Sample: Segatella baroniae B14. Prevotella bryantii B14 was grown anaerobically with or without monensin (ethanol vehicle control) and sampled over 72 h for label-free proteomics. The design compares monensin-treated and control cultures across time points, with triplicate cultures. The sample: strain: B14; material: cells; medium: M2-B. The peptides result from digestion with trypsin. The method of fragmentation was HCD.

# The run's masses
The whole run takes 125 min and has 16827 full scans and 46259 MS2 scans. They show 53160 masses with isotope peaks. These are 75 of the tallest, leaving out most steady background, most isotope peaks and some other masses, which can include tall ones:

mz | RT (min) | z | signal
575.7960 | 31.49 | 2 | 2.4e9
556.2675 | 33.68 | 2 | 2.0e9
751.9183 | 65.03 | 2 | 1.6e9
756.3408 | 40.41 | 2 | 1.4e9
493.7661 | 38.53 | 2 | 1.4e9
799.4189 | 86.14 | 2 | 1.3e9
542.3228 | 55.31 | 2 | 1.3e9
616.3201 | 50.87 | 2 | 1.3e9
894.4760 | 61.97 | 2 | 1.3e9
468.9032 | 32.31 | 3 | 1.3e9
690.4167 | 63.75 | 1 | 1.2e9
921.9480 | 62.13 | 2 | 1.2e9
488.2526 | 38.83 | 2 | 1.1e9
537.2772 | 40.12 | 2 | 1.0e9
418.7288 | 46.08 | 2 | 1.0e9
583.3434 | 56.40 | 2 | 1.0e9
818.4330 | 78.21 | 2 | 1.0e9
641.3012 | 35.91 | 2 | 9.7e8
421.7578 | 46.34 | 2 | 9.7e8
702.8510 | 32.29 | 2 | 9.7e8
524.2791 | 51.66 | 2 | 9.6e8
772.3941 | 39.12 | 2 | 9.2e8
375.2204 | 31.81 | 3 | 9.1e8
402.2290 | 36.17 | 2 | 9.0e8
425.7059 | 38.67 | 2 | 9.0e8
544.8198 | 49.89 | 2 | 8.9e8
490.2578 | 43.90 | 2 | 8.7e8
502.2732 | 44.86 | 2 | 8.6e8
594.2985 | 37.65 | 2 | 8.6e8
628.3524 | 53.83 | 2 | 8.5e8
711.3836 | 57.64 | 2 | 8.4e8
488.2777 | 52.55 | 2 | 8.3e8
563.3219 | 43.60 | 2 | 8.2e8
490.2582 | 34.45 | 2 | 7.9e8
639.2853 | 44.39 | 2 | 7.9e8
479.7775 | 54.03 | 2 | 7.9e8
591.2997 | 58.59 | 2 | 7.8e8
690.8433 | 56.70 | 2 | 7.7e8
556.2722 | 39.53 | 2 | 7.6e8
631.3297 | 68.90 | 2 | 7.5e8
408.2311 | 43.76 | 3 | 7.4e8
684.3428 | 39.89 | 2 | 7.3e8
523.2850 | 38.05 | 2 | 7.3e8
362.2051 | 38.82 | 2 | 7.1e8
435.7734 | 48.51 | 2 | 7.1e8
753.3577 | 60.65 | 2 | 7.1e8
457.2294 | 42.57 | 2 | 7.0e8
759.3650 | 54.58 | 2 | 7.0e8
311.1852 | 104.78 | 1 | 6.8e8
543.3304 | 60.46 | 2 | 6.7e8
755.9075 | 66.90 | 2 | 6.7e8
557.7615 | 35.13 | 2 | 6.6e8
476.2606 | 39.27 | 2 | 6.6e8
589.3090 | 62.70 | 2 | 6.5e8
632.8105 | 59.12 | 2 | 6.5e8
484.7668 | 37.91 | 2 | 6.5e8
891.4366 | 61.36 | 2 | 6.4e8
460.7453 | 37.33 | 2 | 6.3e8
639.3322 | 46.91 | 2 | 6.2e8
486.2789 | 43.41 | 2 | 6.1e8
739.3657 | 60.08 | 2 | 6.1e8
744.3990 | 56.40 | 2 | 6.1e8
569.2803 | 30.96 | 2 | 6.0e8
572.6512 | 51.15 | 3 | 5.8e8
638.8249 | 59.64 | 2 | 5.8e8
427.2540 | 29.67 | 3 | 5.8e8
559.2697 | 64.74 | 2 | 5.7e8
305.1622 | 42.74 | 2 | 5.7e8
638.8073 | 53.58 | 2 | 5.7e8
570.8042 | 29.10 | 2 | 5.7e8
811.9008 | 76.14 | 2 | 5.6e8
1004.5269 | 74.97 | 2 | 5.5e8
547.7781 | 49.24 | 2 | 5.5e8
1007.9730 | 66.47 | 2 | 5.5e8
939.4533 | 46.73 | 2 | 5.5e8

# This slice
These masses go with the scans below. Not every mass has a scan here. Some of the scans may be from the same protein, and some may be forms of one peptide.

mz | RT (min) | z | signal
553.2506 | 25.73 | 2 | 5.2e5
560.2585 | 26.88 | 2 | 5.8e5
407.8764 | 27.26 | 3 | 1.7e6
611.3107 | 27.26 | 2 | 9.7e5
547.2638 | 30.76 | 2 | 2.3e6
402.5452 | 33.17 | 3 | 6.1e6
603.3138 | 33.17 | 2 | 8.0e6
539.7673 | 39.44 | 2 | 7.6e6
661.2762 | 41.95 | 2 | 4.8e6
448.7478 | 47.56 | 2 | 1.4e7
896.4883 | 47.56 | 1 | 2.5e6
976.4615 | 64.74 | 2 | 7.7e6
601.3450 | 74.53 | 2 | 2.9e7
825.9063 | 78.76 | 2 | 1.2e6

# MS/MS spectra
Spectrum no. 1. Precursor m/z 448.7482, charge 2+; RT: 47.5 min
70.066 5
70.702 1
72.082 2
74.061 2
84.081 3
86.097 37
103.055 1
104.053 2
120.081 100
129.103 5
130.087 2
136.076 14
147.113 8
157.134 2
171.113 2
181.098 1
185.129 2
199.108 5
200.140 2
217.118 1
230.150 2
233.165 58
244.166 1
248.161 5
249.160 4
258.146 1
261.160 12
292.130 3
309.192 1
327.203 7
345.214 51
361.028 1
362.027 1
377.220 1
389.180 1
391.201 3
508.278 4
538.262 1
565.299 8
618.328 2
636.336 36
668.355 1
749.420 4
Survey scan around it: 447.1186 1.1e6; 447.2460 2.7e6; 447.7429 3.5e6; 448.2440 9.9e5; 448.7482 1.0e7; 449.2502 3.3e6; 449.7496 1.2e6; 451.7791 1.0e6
Peak annotations:
147.113,y1
248.161,y2
345.214,y3
508.278,y4
565.299,y5
636.336,y6
749.420,y7
261.160,b2
129.103,y1-H2O
130.087,y1-NH3
230.150,y2-H2O
327.203,y3-H2O
618.328,y6-H2O
233.165,a2
157.134,internal LA-CO
171.113,internal PT-CO
181.098,internal PT-H2O
185.129,internal LA
199.108,internal PT
292.130,internal AGY
389.180,internal AGYP
70.066,imm P
74.061,imm T
84.081,imm K-NH3
86.097,imm L/I
120.081,imm F
136.076,imm Y
Call: FLAGYPTK
Confidence: 0.99
Other contenders: none
Protein: Alpha-glucosidase (PBR_1636, D8DVM9, Segatella baroniae)

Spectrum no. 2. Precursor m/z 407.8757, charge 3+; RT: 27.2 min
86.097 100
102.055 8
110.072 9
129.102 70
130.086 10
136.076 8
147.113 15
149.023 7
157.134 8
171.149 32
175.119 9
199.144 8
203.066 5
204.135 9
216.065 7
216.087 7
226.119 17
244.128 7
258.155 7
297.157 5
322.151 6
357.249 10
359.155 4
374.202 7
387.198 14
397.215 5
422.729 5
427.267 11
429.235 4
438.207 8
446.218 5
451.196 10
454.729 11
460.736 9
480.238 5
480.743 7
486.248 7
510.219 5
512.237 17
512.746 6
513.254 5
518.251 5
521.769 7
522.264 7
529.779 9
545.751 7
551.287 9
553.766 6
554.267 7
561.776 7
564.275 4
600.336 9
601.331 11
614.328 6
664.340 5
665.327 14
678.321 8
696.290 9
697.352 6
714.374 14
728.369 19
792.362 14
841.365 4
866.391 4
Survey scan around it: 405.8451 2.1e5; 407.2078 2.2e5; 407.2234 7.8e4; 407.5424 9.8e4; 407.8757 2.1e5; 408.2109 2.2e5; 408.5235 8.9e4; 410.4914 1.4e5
Peak annotations:
147.113,y1
510.219,y4
696.290,y6
454.729,y8^2
427.267,b4
129.102,y1-H2O
130.086,y1-NH3
446.218,y8-NH3^2
297.157,b3-NH3
86.097,imm L/I
102.055,imm E
Call: KGQLVADSEM[+15.9949]K
Confidence: 0.99
Other contenders: none
Protein: Alpha-glucosidase (PBR_1636, D8DVM9, Segatella baroniae)

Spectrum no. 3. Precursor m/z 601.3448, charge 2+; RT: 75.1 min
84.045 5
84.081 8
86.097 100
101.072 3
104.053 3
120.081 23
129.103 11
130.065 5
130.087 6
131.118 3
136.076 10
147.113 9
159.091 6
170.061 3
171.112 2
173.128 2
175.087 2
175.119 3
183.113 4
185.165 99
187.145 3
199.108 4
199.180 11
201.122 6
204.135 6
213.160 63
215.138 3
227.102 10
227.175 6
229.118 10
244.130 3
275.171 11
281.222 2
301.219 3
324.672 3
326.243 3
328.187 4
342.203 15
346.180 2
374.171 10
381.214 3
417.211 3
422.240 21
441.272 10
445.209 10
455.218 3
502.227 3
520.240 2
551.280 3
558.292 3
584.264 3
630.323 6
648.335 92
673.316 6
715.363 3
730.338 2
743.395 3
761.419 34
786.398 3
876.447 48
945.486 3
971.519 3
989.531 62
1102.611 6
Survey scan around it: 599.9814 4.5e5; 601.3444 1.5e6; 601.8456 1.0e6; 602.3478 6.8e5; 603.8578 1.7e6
Peak annotations:
147.113,y1
204.135,y2
275.171,y3
422.240,y4
551.280,y5
648.335,y6
324.672,y6^2
761.419,y7
381.214,y7^2
876.447,y8
989.531,y9
1102.611,y10
213.160,b2
326.243,b3
441.272,b4
129.103,y1-H2O
130.087,y1-NH3
630.323,y6-H2O
971.519,y9-H2O
185.165,a2
199.108,internal PE-CO
199.180,internal LL-CO
201.122,internal LD-CO
227.102,internal PE
227.175,internal LL
229.118,internal LD
342.203,internal LLD
374.171,internal PEF
445.209,internal PEFA
502.227,internal PEFAG
84.045,imm E-H2O
84.081,imm K-NH3
86.097,imm L/I
120.081,imm F
Call: VLLDLPEFAGK
Confidence: 0.99
Other contenders: none
Protein: Alpha-glucosidase (PBR_1636, D8DVM9, Segatella baroniae)

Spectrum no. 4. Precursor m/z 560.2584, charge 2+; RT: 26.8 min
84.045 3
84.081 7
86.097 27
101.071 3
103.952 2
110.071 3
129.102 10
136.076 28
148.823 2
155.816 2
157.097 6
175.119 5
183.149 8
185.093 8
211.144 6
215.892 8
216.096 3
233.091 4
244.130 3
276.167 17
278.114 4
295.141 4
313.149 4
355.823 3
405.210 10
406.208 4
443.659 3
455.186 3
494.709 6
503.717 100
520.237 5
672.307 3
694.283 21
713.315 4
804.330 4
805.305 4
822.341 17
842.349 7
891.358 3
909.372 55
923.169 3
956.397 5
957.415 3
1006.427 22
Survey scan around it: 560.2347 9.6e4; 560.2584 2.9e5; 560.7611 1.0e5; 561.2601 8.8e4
Peak annotations:
175.119,y1
276.167,y2
405.210,y3
520.237,y4
694.283,y5
822.341,y6
909.372,y7
455.186,y7^2
1006.427,y8
503.717,y8^2
211.144,b2
804.330,y6-H2O
891.358,y7-H2O
494.709,y8-H2O^2
183.149,a2
157.097,internal PS-CO
185.093,internal PS
216.096,internal SQ
295.141,internal PSQ-H2O
313.149,internal PSQ
84.045,imm E-H2O
86.097,imm L/I
101.071,imm Q
Call: IPSQC[+71.0371]DETR
Confidence: 0.90
Other contenders: none
Protein: Alpha-glucosidase (PBR_1636, D8DVM9, Segatella baroniae)

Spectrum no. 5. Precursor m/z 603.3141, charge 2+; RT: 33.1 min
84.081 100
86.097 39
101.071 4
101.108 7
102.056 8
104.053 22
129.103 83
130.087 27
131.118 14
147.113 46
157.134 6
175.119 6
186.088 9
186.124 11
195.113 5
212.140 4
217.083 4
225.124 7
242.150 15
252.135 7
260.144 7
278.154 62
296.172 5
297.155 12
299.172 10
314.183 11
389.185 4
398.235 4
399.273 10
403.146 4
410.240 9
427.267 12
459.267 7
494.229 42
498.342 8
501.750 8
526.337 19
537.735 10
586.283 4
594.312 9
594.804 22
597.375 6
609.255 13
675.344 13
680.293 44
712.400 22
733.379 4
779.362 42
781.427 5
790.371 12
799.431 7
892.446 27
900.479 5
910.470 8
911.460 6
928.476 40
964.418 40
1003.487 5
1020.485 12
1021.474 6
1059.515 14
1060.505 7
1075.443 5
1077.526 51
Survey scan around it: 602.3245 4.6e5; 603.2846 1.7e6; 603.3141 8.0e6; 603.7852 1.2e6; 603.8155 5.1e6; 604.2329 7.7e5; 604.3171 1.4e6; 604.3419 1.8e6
Relative to scan 2, the neutral mass is about 15.99 Da lighter. Shared peaks include that scan's b4 and y1. Shifted by that mass: scan 2's y4 to 494.229, y6 to 680.293.
Peak annotations:
147.113,y1
278.154,y2
494.229,y4
609.255,y5
680.293,y6
779.362,y7
892.446,y8
1077.526,y10
186.124,b2
314.183,b3
427.267,b4
526.337,b5
597.375,b6
712.400,b7
799.431,b8
928.476,b9
1059.515,b10
129.103,y1-H2O
130.087,y1-NH3
260.144,y2-H2O
389.185,y3-H2O
1003.487,y9-NH3
501.750,y9-H2O^2
1060.505,y10-NH3
296.172,b3-H2O
297.155,b3-NH3
410.240,b4-NH3
781.427,b8-H2O
910.470,b9-H2O
101.108,a1
399.273,a4
498.342,a5
900.479,a9
594.312,parent-H2O^2
594.804,parent-NH3^2
186.088,internal GQ
217.083,internal SE
242.150,internal QL
299.172,internal GQL
403.146,internal ADSE
84.081,imm K-NH3
86.097,imm L/I
101.071,imm Q
102.056,imm E
104.053,imm M
Call: KGQLVADSEMK
Confidence: 0.99
Other contenders: none
Protein: Alpha-glucosidase (PBR_1636, D8DVM9, Segatella baroniae)

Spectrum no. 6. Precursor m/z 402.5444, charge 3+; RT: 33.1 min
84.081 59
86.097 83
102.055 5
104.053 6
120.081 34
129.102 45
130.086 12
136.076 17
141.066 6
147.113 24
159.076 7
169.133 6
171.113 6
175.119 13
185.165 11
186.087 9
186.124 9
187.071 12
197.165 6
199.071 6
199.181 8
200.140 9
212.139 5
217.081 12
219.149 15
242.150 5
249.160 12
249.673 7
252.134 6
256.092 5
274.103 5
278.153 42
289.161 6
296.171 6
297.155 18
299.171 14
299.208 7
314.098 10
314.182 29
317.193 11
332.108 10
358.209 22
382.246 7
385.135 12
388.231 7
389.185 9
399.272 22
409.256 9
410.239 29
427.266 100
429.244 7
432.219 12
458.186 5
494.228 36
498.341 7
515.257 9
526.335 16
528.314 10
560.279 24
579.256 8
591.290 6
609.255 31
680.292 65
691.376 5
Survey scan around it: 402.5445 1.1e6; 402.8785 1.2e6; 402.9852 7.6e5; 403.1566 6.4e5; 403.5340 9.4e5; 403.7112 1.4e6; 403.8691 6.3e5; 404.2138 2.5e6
Same neutral mass as scan 5, at another charge and at about the same time. Recurring here: that scan's b3, b4, b5, y1, y2, y4, y5 and y6.
Peak annotations:
147.113,y1
278.153,y2
494.228,y4
609.255,y5
680.292,y6
186.124,b2
314.182,b3
427.266,b4
526.335,b5
129.102,y1-H2O
130.086,y1-NH3
389.185,y3-H2O
296.171,b3-H2O
297.155,b3-NH3
409.256,b4-H2O
410.239,b4-NH3
399.272,a4
498.341,a5
159.076,internal AD-CO
171.113,internal VA
186.087,internal GQ
187.071,internal AD
199.071,internal SE-H2O
217.081,internal SE
242.150,internal QL
256.092,internal ADS-H2O
274.103,internal ADS
299.171,internal GQL
314.098,internal DSE-H2O
332.108,internal DSE
84.081,imm K-NH3
86.097,imm L/I
102.055,imm E
104.053,imm M
Call: KGQLVADSEMK
Confidence: 0.99
Other contenders: none
Protein: Alpha-glucosidase (PBR_1636, D8DVM9, Segatella baroniae)
Likely co-fragmented peptide: IYVAPGGK (2+, m/z 402.73): y4 358.209, y5 429.244, y6 528.314, y7 691.376

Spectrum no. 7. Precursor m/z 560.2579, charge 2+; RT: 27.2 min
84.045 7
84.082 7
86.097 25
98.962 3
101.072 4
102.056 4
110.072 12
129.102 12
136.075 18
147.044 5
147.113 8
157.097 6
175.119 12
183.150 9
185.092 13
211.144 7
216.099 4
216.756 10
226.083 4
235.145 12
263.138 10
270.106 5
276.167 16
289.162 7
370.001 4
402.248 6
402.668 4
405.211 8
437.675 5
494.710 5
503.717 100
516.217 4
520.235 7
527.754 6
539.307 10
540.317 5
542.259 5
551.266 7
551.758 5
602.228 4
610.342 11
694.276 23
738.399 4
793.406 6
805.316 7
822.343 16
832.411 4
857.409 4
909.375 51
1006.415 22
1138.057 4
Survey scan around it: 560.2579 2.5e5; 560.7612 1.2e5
Same precursor as scan 4 and at about the same time. Shared peaks include that scan's y2, y3, y4, y5, y6, y7, y8 and y8^2.
Peak annotations:
175.119,y1
276.167,y2
405.211,y3
520.235,y4
694.276,y5
822.343,y6
909.375,y7
1006.415,y8
503.717,y8^2
211.144,b2
805.316,y6-NH3
402.668,y6-H2O^2
494.710,y8-H2O^2
183.150,a2
157.097,internal PS-CO
185.092,internal PS
216.099,internal SQ
602.228,internal PSQC[+71.0371]D
84.045,imm E-H2O
86.097,imm L/I
101.072,imm Q
102.056,imm E
Call: IPSQC[+71.0371]DETR
Confidence: 0.90
Other contenders: none
Protein: Alpha-glucosidase (PBR_1636, D8DVM9, Segatella baroniae)

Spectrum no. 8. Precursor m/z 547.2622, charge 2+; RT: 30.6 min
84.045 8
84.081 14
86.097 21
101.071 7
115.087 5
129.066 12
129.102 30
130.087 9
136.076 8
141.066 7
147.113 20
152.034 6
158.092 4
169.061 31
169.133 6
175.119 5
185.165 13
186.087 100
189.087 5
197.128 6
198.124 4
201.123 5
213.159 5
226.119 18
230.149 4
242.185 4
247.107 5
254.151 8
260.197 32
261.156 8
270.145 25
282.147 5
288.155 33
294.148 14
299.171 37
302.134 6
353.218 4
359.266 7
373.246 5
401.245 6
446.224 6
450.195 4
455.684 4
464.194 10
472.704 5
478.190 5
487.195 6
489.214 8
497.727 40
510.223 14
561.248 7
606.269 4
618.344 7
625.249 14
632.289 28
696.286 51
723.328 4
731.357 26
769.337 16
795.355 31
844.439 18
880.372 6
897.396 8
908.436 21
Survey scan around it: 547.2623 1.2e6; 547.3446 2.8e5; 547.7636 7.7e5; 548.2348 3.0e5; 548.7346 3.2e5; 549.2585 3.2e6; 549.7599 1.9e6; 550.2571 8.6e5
Against scan 2, this peptide measures about 128.10 Da lighter. Recurring here: scan 2's y1, y4 and y6. Moved by the same mass: scan 2's b4 to 299.171 (b3 here).
Peak annotations:
147.113,y1
294.148,y2
510.223,y4
625.249,y5
696.286,y6
795.355,y7
908.436,y8
186.087,b2
299.171,b3
129.102,y1-H2O
130.087,y1-NH3
230.149,y2-CH4SO
446.224,y4-CH4SO
561.248,y5-CH4SO
632.289,y6-CH4SO
731.357,y7-CH4SO
844.439,y8-CH4SO
169.061,b2-NH3
282.147,b3-NH3
158.092,a2
185.165,internal LV-CO
213.159,internal LV
84.045,imm E-H2O
84.081,imm K-NH3
86.097,imm L/I
101.071,imm Q
Call: GQLVADSEM[+15.9949]K
Confidence: 0.99
Other contenders: none
Protein: Alpha-glucosidase (PBR_1636, D8DVM9, Segatella baroniae)

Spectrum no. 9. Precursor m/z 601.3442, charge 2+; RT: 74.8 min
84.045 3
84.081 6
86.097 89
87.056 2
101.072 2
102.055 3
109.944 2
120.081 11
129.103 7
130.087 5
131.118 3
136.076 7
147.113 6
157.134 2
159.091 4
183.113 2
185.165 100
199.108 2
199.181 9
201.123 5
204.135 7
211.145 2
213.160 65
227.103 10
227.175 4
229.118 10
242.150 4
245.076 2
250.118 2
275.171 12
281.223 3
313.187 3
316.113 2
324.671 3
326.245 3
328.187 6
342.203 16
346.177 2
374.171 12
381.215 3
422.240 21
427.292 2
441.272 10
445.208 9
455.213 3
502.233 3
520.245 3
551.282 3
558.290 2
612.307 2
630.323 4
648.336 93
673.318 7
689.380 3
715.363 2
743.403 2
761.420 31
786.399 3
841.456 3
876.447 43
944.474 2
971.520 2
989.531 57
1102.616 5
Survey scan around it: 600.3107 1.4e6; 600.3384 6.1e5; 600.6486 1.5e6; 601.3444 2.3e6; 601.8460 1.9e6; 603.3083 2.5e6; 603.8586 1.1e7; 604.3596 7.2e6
The same precursor as scan 3 and at about the same time. Recurring here: scan 3's y5, y6, y6^2, y7, y7^2, y8, y9 and y10.
Peak annotations:
147.113,y1
204.135,y2
275.171,y3
422.240,y4
551.282,y5
648.336,y6
324.671,y6^2
761.420,y7
381.215,y7^2
876.447,y8
989.531,y9
1102.616,y10
213.160,b2
326.245,b3
441.272,b4
129.103,y1-H2O
130.087,y1-NH3
630.323,y6-H2O
743.403,y7-H2O
971.520,y9-H2O
185.165,a2
199.108,internal PE-CO
199.181,internal LL-CO
201.123,internal LD-CO
211.145,internal LP
227.103,internal PE
227.175,internal LL
229.118,internal LD
342.203,internal LLD
374.171,internal PEF
445.208,internal PEFA
455.213,internal DLPE
502.233,internal PEFAG
84.045,imm E-H2O
84.081,imm K-NH3
86.097,imm L/I
102.055,imm E
120.081,imm F
Call: VLLDLPEFAGK
Confidence: 0.99
Other contenders: none
Protein: Alpha-glucosidase (PBR_1636, D8DVM9, Segatella baroniae)

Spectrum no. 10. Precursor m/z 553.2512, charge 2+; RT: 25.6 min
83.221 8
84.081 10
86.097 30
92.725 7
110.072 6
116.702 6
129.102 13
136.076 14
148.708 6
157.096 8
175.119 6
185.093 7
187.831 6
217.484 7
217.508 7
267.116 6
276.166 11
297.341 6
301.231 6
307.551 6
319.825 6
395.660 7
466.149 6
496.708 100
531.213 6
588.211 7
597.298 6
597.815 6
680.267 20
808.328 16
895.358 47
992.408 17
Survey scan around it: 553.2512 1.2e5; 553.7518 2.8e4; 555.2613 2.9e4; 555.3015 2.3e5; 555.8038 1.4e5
Relative to scan 7, this peptide measures about 14.01 Da lighter. The peaks in common include that scan's y1 and y2. Moved by the same mass, divided by the ion's charge: that scan's y5 to 680.267, y6 to 808.328, y7 to 895.358, y8 to 992.408, y8^2 to 496.708.
Peak annotations:
175.119,y1
276.166,y2
680.267,y5
808.328,y6
895.358,y7
992.408,y8
496.708,y8^2
395.660,y6-H2O^2
157.096,internal PS-CO
185.093,internal PS
588.211,internal PSQC[+57.0215]D
86.097,imm L/I
Call: IPSQC[+57.0215]DETR
Confidence: 0.99
Other contenders: none
Protein: Alpha-glucosidase (PBR_1636, D8DVM9, Segatella baroniae)

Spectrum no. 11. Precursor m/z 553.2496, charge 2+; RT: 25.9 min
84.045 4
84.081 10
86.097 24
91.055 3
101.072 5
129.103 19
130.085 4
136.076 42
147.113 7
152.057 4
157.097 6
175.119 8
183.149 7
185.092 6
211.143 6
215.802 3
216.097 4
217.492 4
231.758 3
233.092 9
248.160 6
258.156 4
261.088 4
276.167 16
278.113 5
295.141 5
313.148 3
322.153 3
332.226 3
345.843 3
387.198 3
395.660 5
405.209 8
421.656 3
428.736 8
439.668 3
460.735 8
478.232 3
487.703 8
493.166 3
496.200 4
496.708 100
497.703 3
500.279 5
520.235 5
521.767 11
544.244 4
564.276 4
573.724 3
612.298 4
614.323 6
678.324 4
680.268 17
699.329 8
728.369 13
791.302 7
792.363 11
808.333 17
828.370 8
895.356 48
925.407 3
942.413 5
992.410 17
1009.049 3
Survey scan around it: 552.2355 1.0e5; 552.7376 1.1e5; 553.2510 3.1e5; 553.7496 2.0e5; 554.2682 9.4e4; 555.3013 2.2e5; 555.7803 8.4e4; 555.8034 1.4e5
The same precursor as scan 10 and at about the same time. The peaks in common include scan 10's y1, y2, y5, y6, y7, y8 and y8^2.
Peak annotations:
175.119,y1
276.167,y2
405.209,y3
520.235,y4
680.268,y5
808.333,y6
895.356,y7
992.410,y8
496.708,y8^2
211.143,b2
258.156,y2-H2O
387.198,y3-H2O
791.302,y6-NH3
395.660,y6-H2O^2
439.668,y7-NH3^2
487.703,y8-H2O^2
183.149,a2
544.244,parent-H2O^2
157.097,internal PS-CO
185.092,internal PS
216.097,internal SQ
295.141,internal PSQ-H2O
313.148,internal PSQ
84.045,imm E-H2O
86.097,imm L/I
101.072,imm Q
Call: IPSQC[+57.0215]DETR
Confidence: 0.99
Other contenders: none
Protein: Alpha-glucosidase (PBR_1636, D8DVM9, Segatella baroniae)

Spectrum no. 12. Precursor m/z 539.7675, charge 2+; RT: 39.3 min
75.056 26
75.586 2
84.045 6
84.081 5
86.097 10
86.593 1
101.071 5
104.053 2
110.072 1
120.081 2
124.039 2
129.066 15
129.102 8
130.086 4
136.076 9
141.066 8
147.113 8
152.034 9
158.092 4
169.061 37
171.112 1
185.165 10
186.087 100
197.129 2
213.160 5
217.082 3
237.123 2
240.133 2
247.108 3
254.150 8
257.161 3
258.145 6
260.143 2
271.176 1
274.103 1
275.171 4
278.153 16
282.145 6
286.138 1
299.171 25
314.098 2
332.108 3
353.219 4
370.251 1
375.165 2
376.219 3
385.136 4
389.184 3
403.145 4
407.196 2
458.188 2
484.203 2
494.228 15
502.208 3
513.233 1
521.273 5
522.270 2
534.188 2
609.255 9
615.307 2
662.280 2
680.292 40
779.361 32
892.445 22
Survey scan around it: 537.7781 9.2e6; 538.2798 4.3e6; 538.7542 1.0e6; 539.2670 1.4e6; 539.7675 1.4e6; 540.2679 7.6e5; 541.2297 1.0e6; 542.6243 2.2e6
Peak annotations:
147.113,y1
278.153,y2
407.196,y3
494.228,y4
609.255,y5
680.292,y6
779.361,y7
892.445,y8
186.087,b2
299.171,b3
129.102,y1-H2O
130.086,y1-NH3
260.143,y2-H2O
389.184,y3-H2O
662.280,y6-H2O
169.061,b2-NH3
282.145,b3-NH3
158.092,a2
271.176,a3
171.112,internal VA
185.165,internal LV-CO
213.160,internal LV
217.082,internal SE
274.103,internal ADS
286.138,internal VAD
314.098,internal DSE-H2O
332.108,internal DSE
403.145,internal ADSE
84.045,imm E-H2O
84.081,imm K-NH3
86.097,imm L/I
101.071,imm Q
104.053,imm M
Call: GQLVADSEMK with an M+1 precursor
Confidence: 0.99
Other contenders: none
Protein: Alpha-glucosidase (PBR_1636, D8DVM9, Segatella baroniae)

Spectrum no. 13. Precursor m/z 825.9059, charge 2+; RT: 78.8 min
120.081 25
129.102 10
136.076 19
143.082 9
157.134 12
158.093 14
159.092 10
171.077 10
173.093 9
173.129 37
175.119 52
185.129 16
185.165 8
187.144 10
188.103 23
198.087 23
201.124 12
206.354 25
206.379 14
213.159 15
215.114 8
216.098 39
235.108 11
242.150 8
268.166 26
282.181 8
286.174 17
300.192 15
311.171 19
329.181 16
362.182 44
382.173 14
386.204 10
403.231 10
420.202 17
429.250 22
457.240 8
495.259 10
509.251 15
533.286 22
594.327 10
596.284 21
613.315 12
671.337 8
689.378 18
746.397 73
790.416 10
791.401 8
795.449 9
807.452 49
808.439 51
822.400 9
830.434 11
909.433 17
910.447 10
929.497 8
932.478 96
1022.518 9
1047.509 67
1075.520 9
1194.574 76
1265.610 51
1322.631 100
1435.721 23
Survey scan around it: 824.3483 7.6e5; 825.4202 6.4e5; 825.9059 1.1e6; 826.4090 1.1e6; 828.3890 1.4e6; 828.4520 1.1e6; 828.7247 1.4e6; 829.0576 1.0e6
Peak annotations:
175.119,y1
420.202,y3
533.286,y4
689.378,y6
746.397,y7
932.478,y8
1047.509,y9
1194.574,y10
1265.610,y11
1322.631,y12
1435.721,y13
216.098,b2
329.181,b3
386.204,b4
457.240,b5
158.093,y1-NH3
198.087,b2-H2O
311.171,b3-H2O
188.103,a2
185.165,internal VI-CO
213.159,internal VI
242.150,internal LGA
120.081,imm F
159.092,imm W
Call: NTLGAFDWGGVIMNR
Confidence: 0.99
Other contenders: none
Protein: Alpha-glucosidase (PBR_1636, D8DVM9, Segatella baroniae)

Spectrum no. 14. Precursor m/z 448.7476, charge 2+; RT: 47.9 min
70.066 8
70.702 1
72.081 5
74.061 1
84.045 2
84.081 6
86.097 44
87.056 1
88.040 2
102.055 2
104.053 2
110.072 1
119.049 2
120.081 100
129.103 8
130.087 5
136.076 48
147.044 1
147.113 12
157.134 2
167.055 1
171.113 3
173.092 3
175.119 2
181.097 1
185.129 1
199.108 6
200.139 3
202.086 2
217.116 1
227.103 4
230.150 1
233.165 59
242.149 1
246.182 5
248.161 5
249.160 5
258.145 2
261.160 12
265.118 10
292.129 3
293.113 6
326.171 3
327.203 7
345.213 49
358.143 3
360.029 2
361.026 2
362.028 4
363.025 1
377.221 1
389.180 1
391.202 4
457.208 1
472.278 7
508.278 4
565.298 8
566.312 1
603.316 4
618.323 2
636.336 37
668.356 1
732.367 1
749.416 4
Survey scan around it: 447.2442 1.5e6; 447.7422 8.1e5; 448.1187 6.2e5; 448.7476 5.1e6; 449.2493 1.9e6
The same precursor as scan 1 and at about the same time. Recurring here: scan 1's b2, y1, y2, y3, y4, y5, y6 and y7.
Peak annotations:
147.113,y1
248.161,y2
345.213,y3
508.278,y4
565.298,y5
636.336,y6
749.416,y7
261.160,b2
129.103,y1-H2O
130.087,y1-NH3
230.150,y2-H2O
327.203,y3-H2O
618.323,y6-H2O
732.367,b7-H2O
233.165,a2
157.134,internal LA-CO
171.113,internal PT-CO
181.097,internal PT-H2O
185.129,internal LA
199.108,internal PT
242.149,internal LAG
292.129,internal AGY
389.180,internal AGYP
70.066,imm P
74.061,imm T
84.081,imm K-NH3
86.097,imm L/I
120.081,imm F
136.076,imm Y
Call: FLAGYPTK
Confidence: 0.99
Other contenders: none
Protein: Alpha-glucosidase (PBR_1636, D8DVM9, Segatella baroniae)

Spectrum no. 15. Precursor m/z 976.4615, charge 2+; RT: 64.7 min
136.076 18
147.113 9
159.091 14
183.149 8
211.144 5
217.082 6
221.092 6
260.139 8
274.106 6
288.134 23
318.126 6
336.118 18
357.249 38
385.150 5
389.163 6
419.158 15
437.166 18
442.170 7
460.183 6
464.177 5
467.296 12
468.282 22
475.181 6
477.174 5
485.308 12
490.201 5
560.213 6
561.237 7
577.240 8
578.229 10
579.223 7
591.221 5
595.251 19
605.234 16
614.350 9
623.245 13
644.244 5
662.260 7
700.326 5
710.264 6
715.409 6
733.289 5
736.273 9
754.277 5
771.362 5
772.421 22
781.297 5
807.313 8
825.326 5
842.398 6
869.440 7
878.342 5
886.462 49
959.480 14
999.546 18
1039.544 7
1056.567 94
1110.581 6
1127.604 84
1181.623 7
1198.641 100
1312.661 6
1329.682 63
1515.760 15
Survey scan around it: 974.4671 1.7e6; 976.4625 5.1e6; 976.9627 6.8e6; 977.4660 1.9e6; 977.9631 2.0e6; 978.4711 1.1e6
Peak annotations:
147.113,y1
357.249,y3
485.308,y4
614.350,y5
772.421,y7
886.462,y8
999.546,y9
1056.567,y10
1127.604,y11
1198.641,y12
1329.682,y13
1515.760,y14
221.092,b2
336.118,b3
437.166,b4
623.245,b5
825.326,b7
467.296,y4-H2O
468.282,y4-NH3
869.440,y8-NH3
1039.544,y10-NH3
1110.581,y11-NH3
1181.623,y12-NH3
1312.661,y13-NH3
419.158,b4-H2O
605.234,b5-H2O
736.273,b6-H2O
807.313,b7-H2O
878.342,b8-H2O
595.251,a5
183.149,internal PI-CO
211.144,internal PI
217.082,internal DT
260.139,internal TW-CO
288.134,internal TW
318.126,internal WM
389.163,internal WMA
460.183,internal GDTW
136.076,imm Y
159.091,imm W
Call: YGDTWMAAGINGTEQPIK
Confidence: 0.99
Other contenders: none
Protein: Alpha-glucosidase (PBR_1636, D8DVM9, Segatella baroniae)

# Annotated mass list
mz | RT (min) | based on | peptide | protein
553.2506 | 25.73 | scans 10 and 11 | IPSQC[+57.0215]DETR | Alpha-glucosidase (D8DVM9)
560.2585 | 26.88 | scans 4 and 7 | IPSQC[+71.0371]DETR | Alpha-glucosidase (D8DVM9)
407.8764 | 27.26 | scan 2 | KGQLVADSEM[+15.9949]K | Alpha-glucosidase (D8DVM9)
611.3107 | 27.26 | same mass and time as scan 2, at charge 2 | KGQLVADSEM[+15.9949]K | Alpha-glucosidase (D8DVM9)
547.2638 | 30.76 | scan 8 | GQLVADSEM[+15.9949]K | Alpha-glucosidase (D8DVM9)
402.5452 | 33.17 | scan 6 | KGQLVADSEMK | Alpha-glucosidase (D8DVM9)
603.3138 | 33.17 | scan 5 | KGQLVADSEMK | Alpha-glucosidase (D8DVM9)
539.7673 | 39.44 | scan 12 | GQLVADSEMK with an M+1 precursor | Alpha-glucosidase (D8DVM9)
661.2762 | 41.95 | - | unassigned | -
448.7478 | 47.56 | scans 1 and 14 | FLAGYPTK | Alpha-glucosidase (D8DVM9)
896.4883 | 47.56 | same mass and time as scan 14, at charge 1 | FLAGYPTK | Alpha-glucosidase (D8DVM9)
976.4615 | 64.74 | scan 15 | YGDTWMAAGINGTEQPIK | Alpha-glucosidase (D8DVM9)
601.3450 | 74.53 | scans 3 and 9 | VLLDLPEFAGK | Alpha-glucosidase (D8DVM9)
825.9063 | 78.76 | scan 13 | NTLGAFDWGGVIMNR | Alpha-glucosidase (D8DVM9)

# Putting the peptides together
- Scans 1, 2, 3, 4, 5, 6, 7, 8, 9, 10, 11, 12, 13, 14 and 15: 7 peptides of Alpha-glucosidase (PBR_1636, D8DVM9, Segatella baroniae). These scans cover residues 488-502, 556-572, 580-608 and 620-630 of its 654 residues.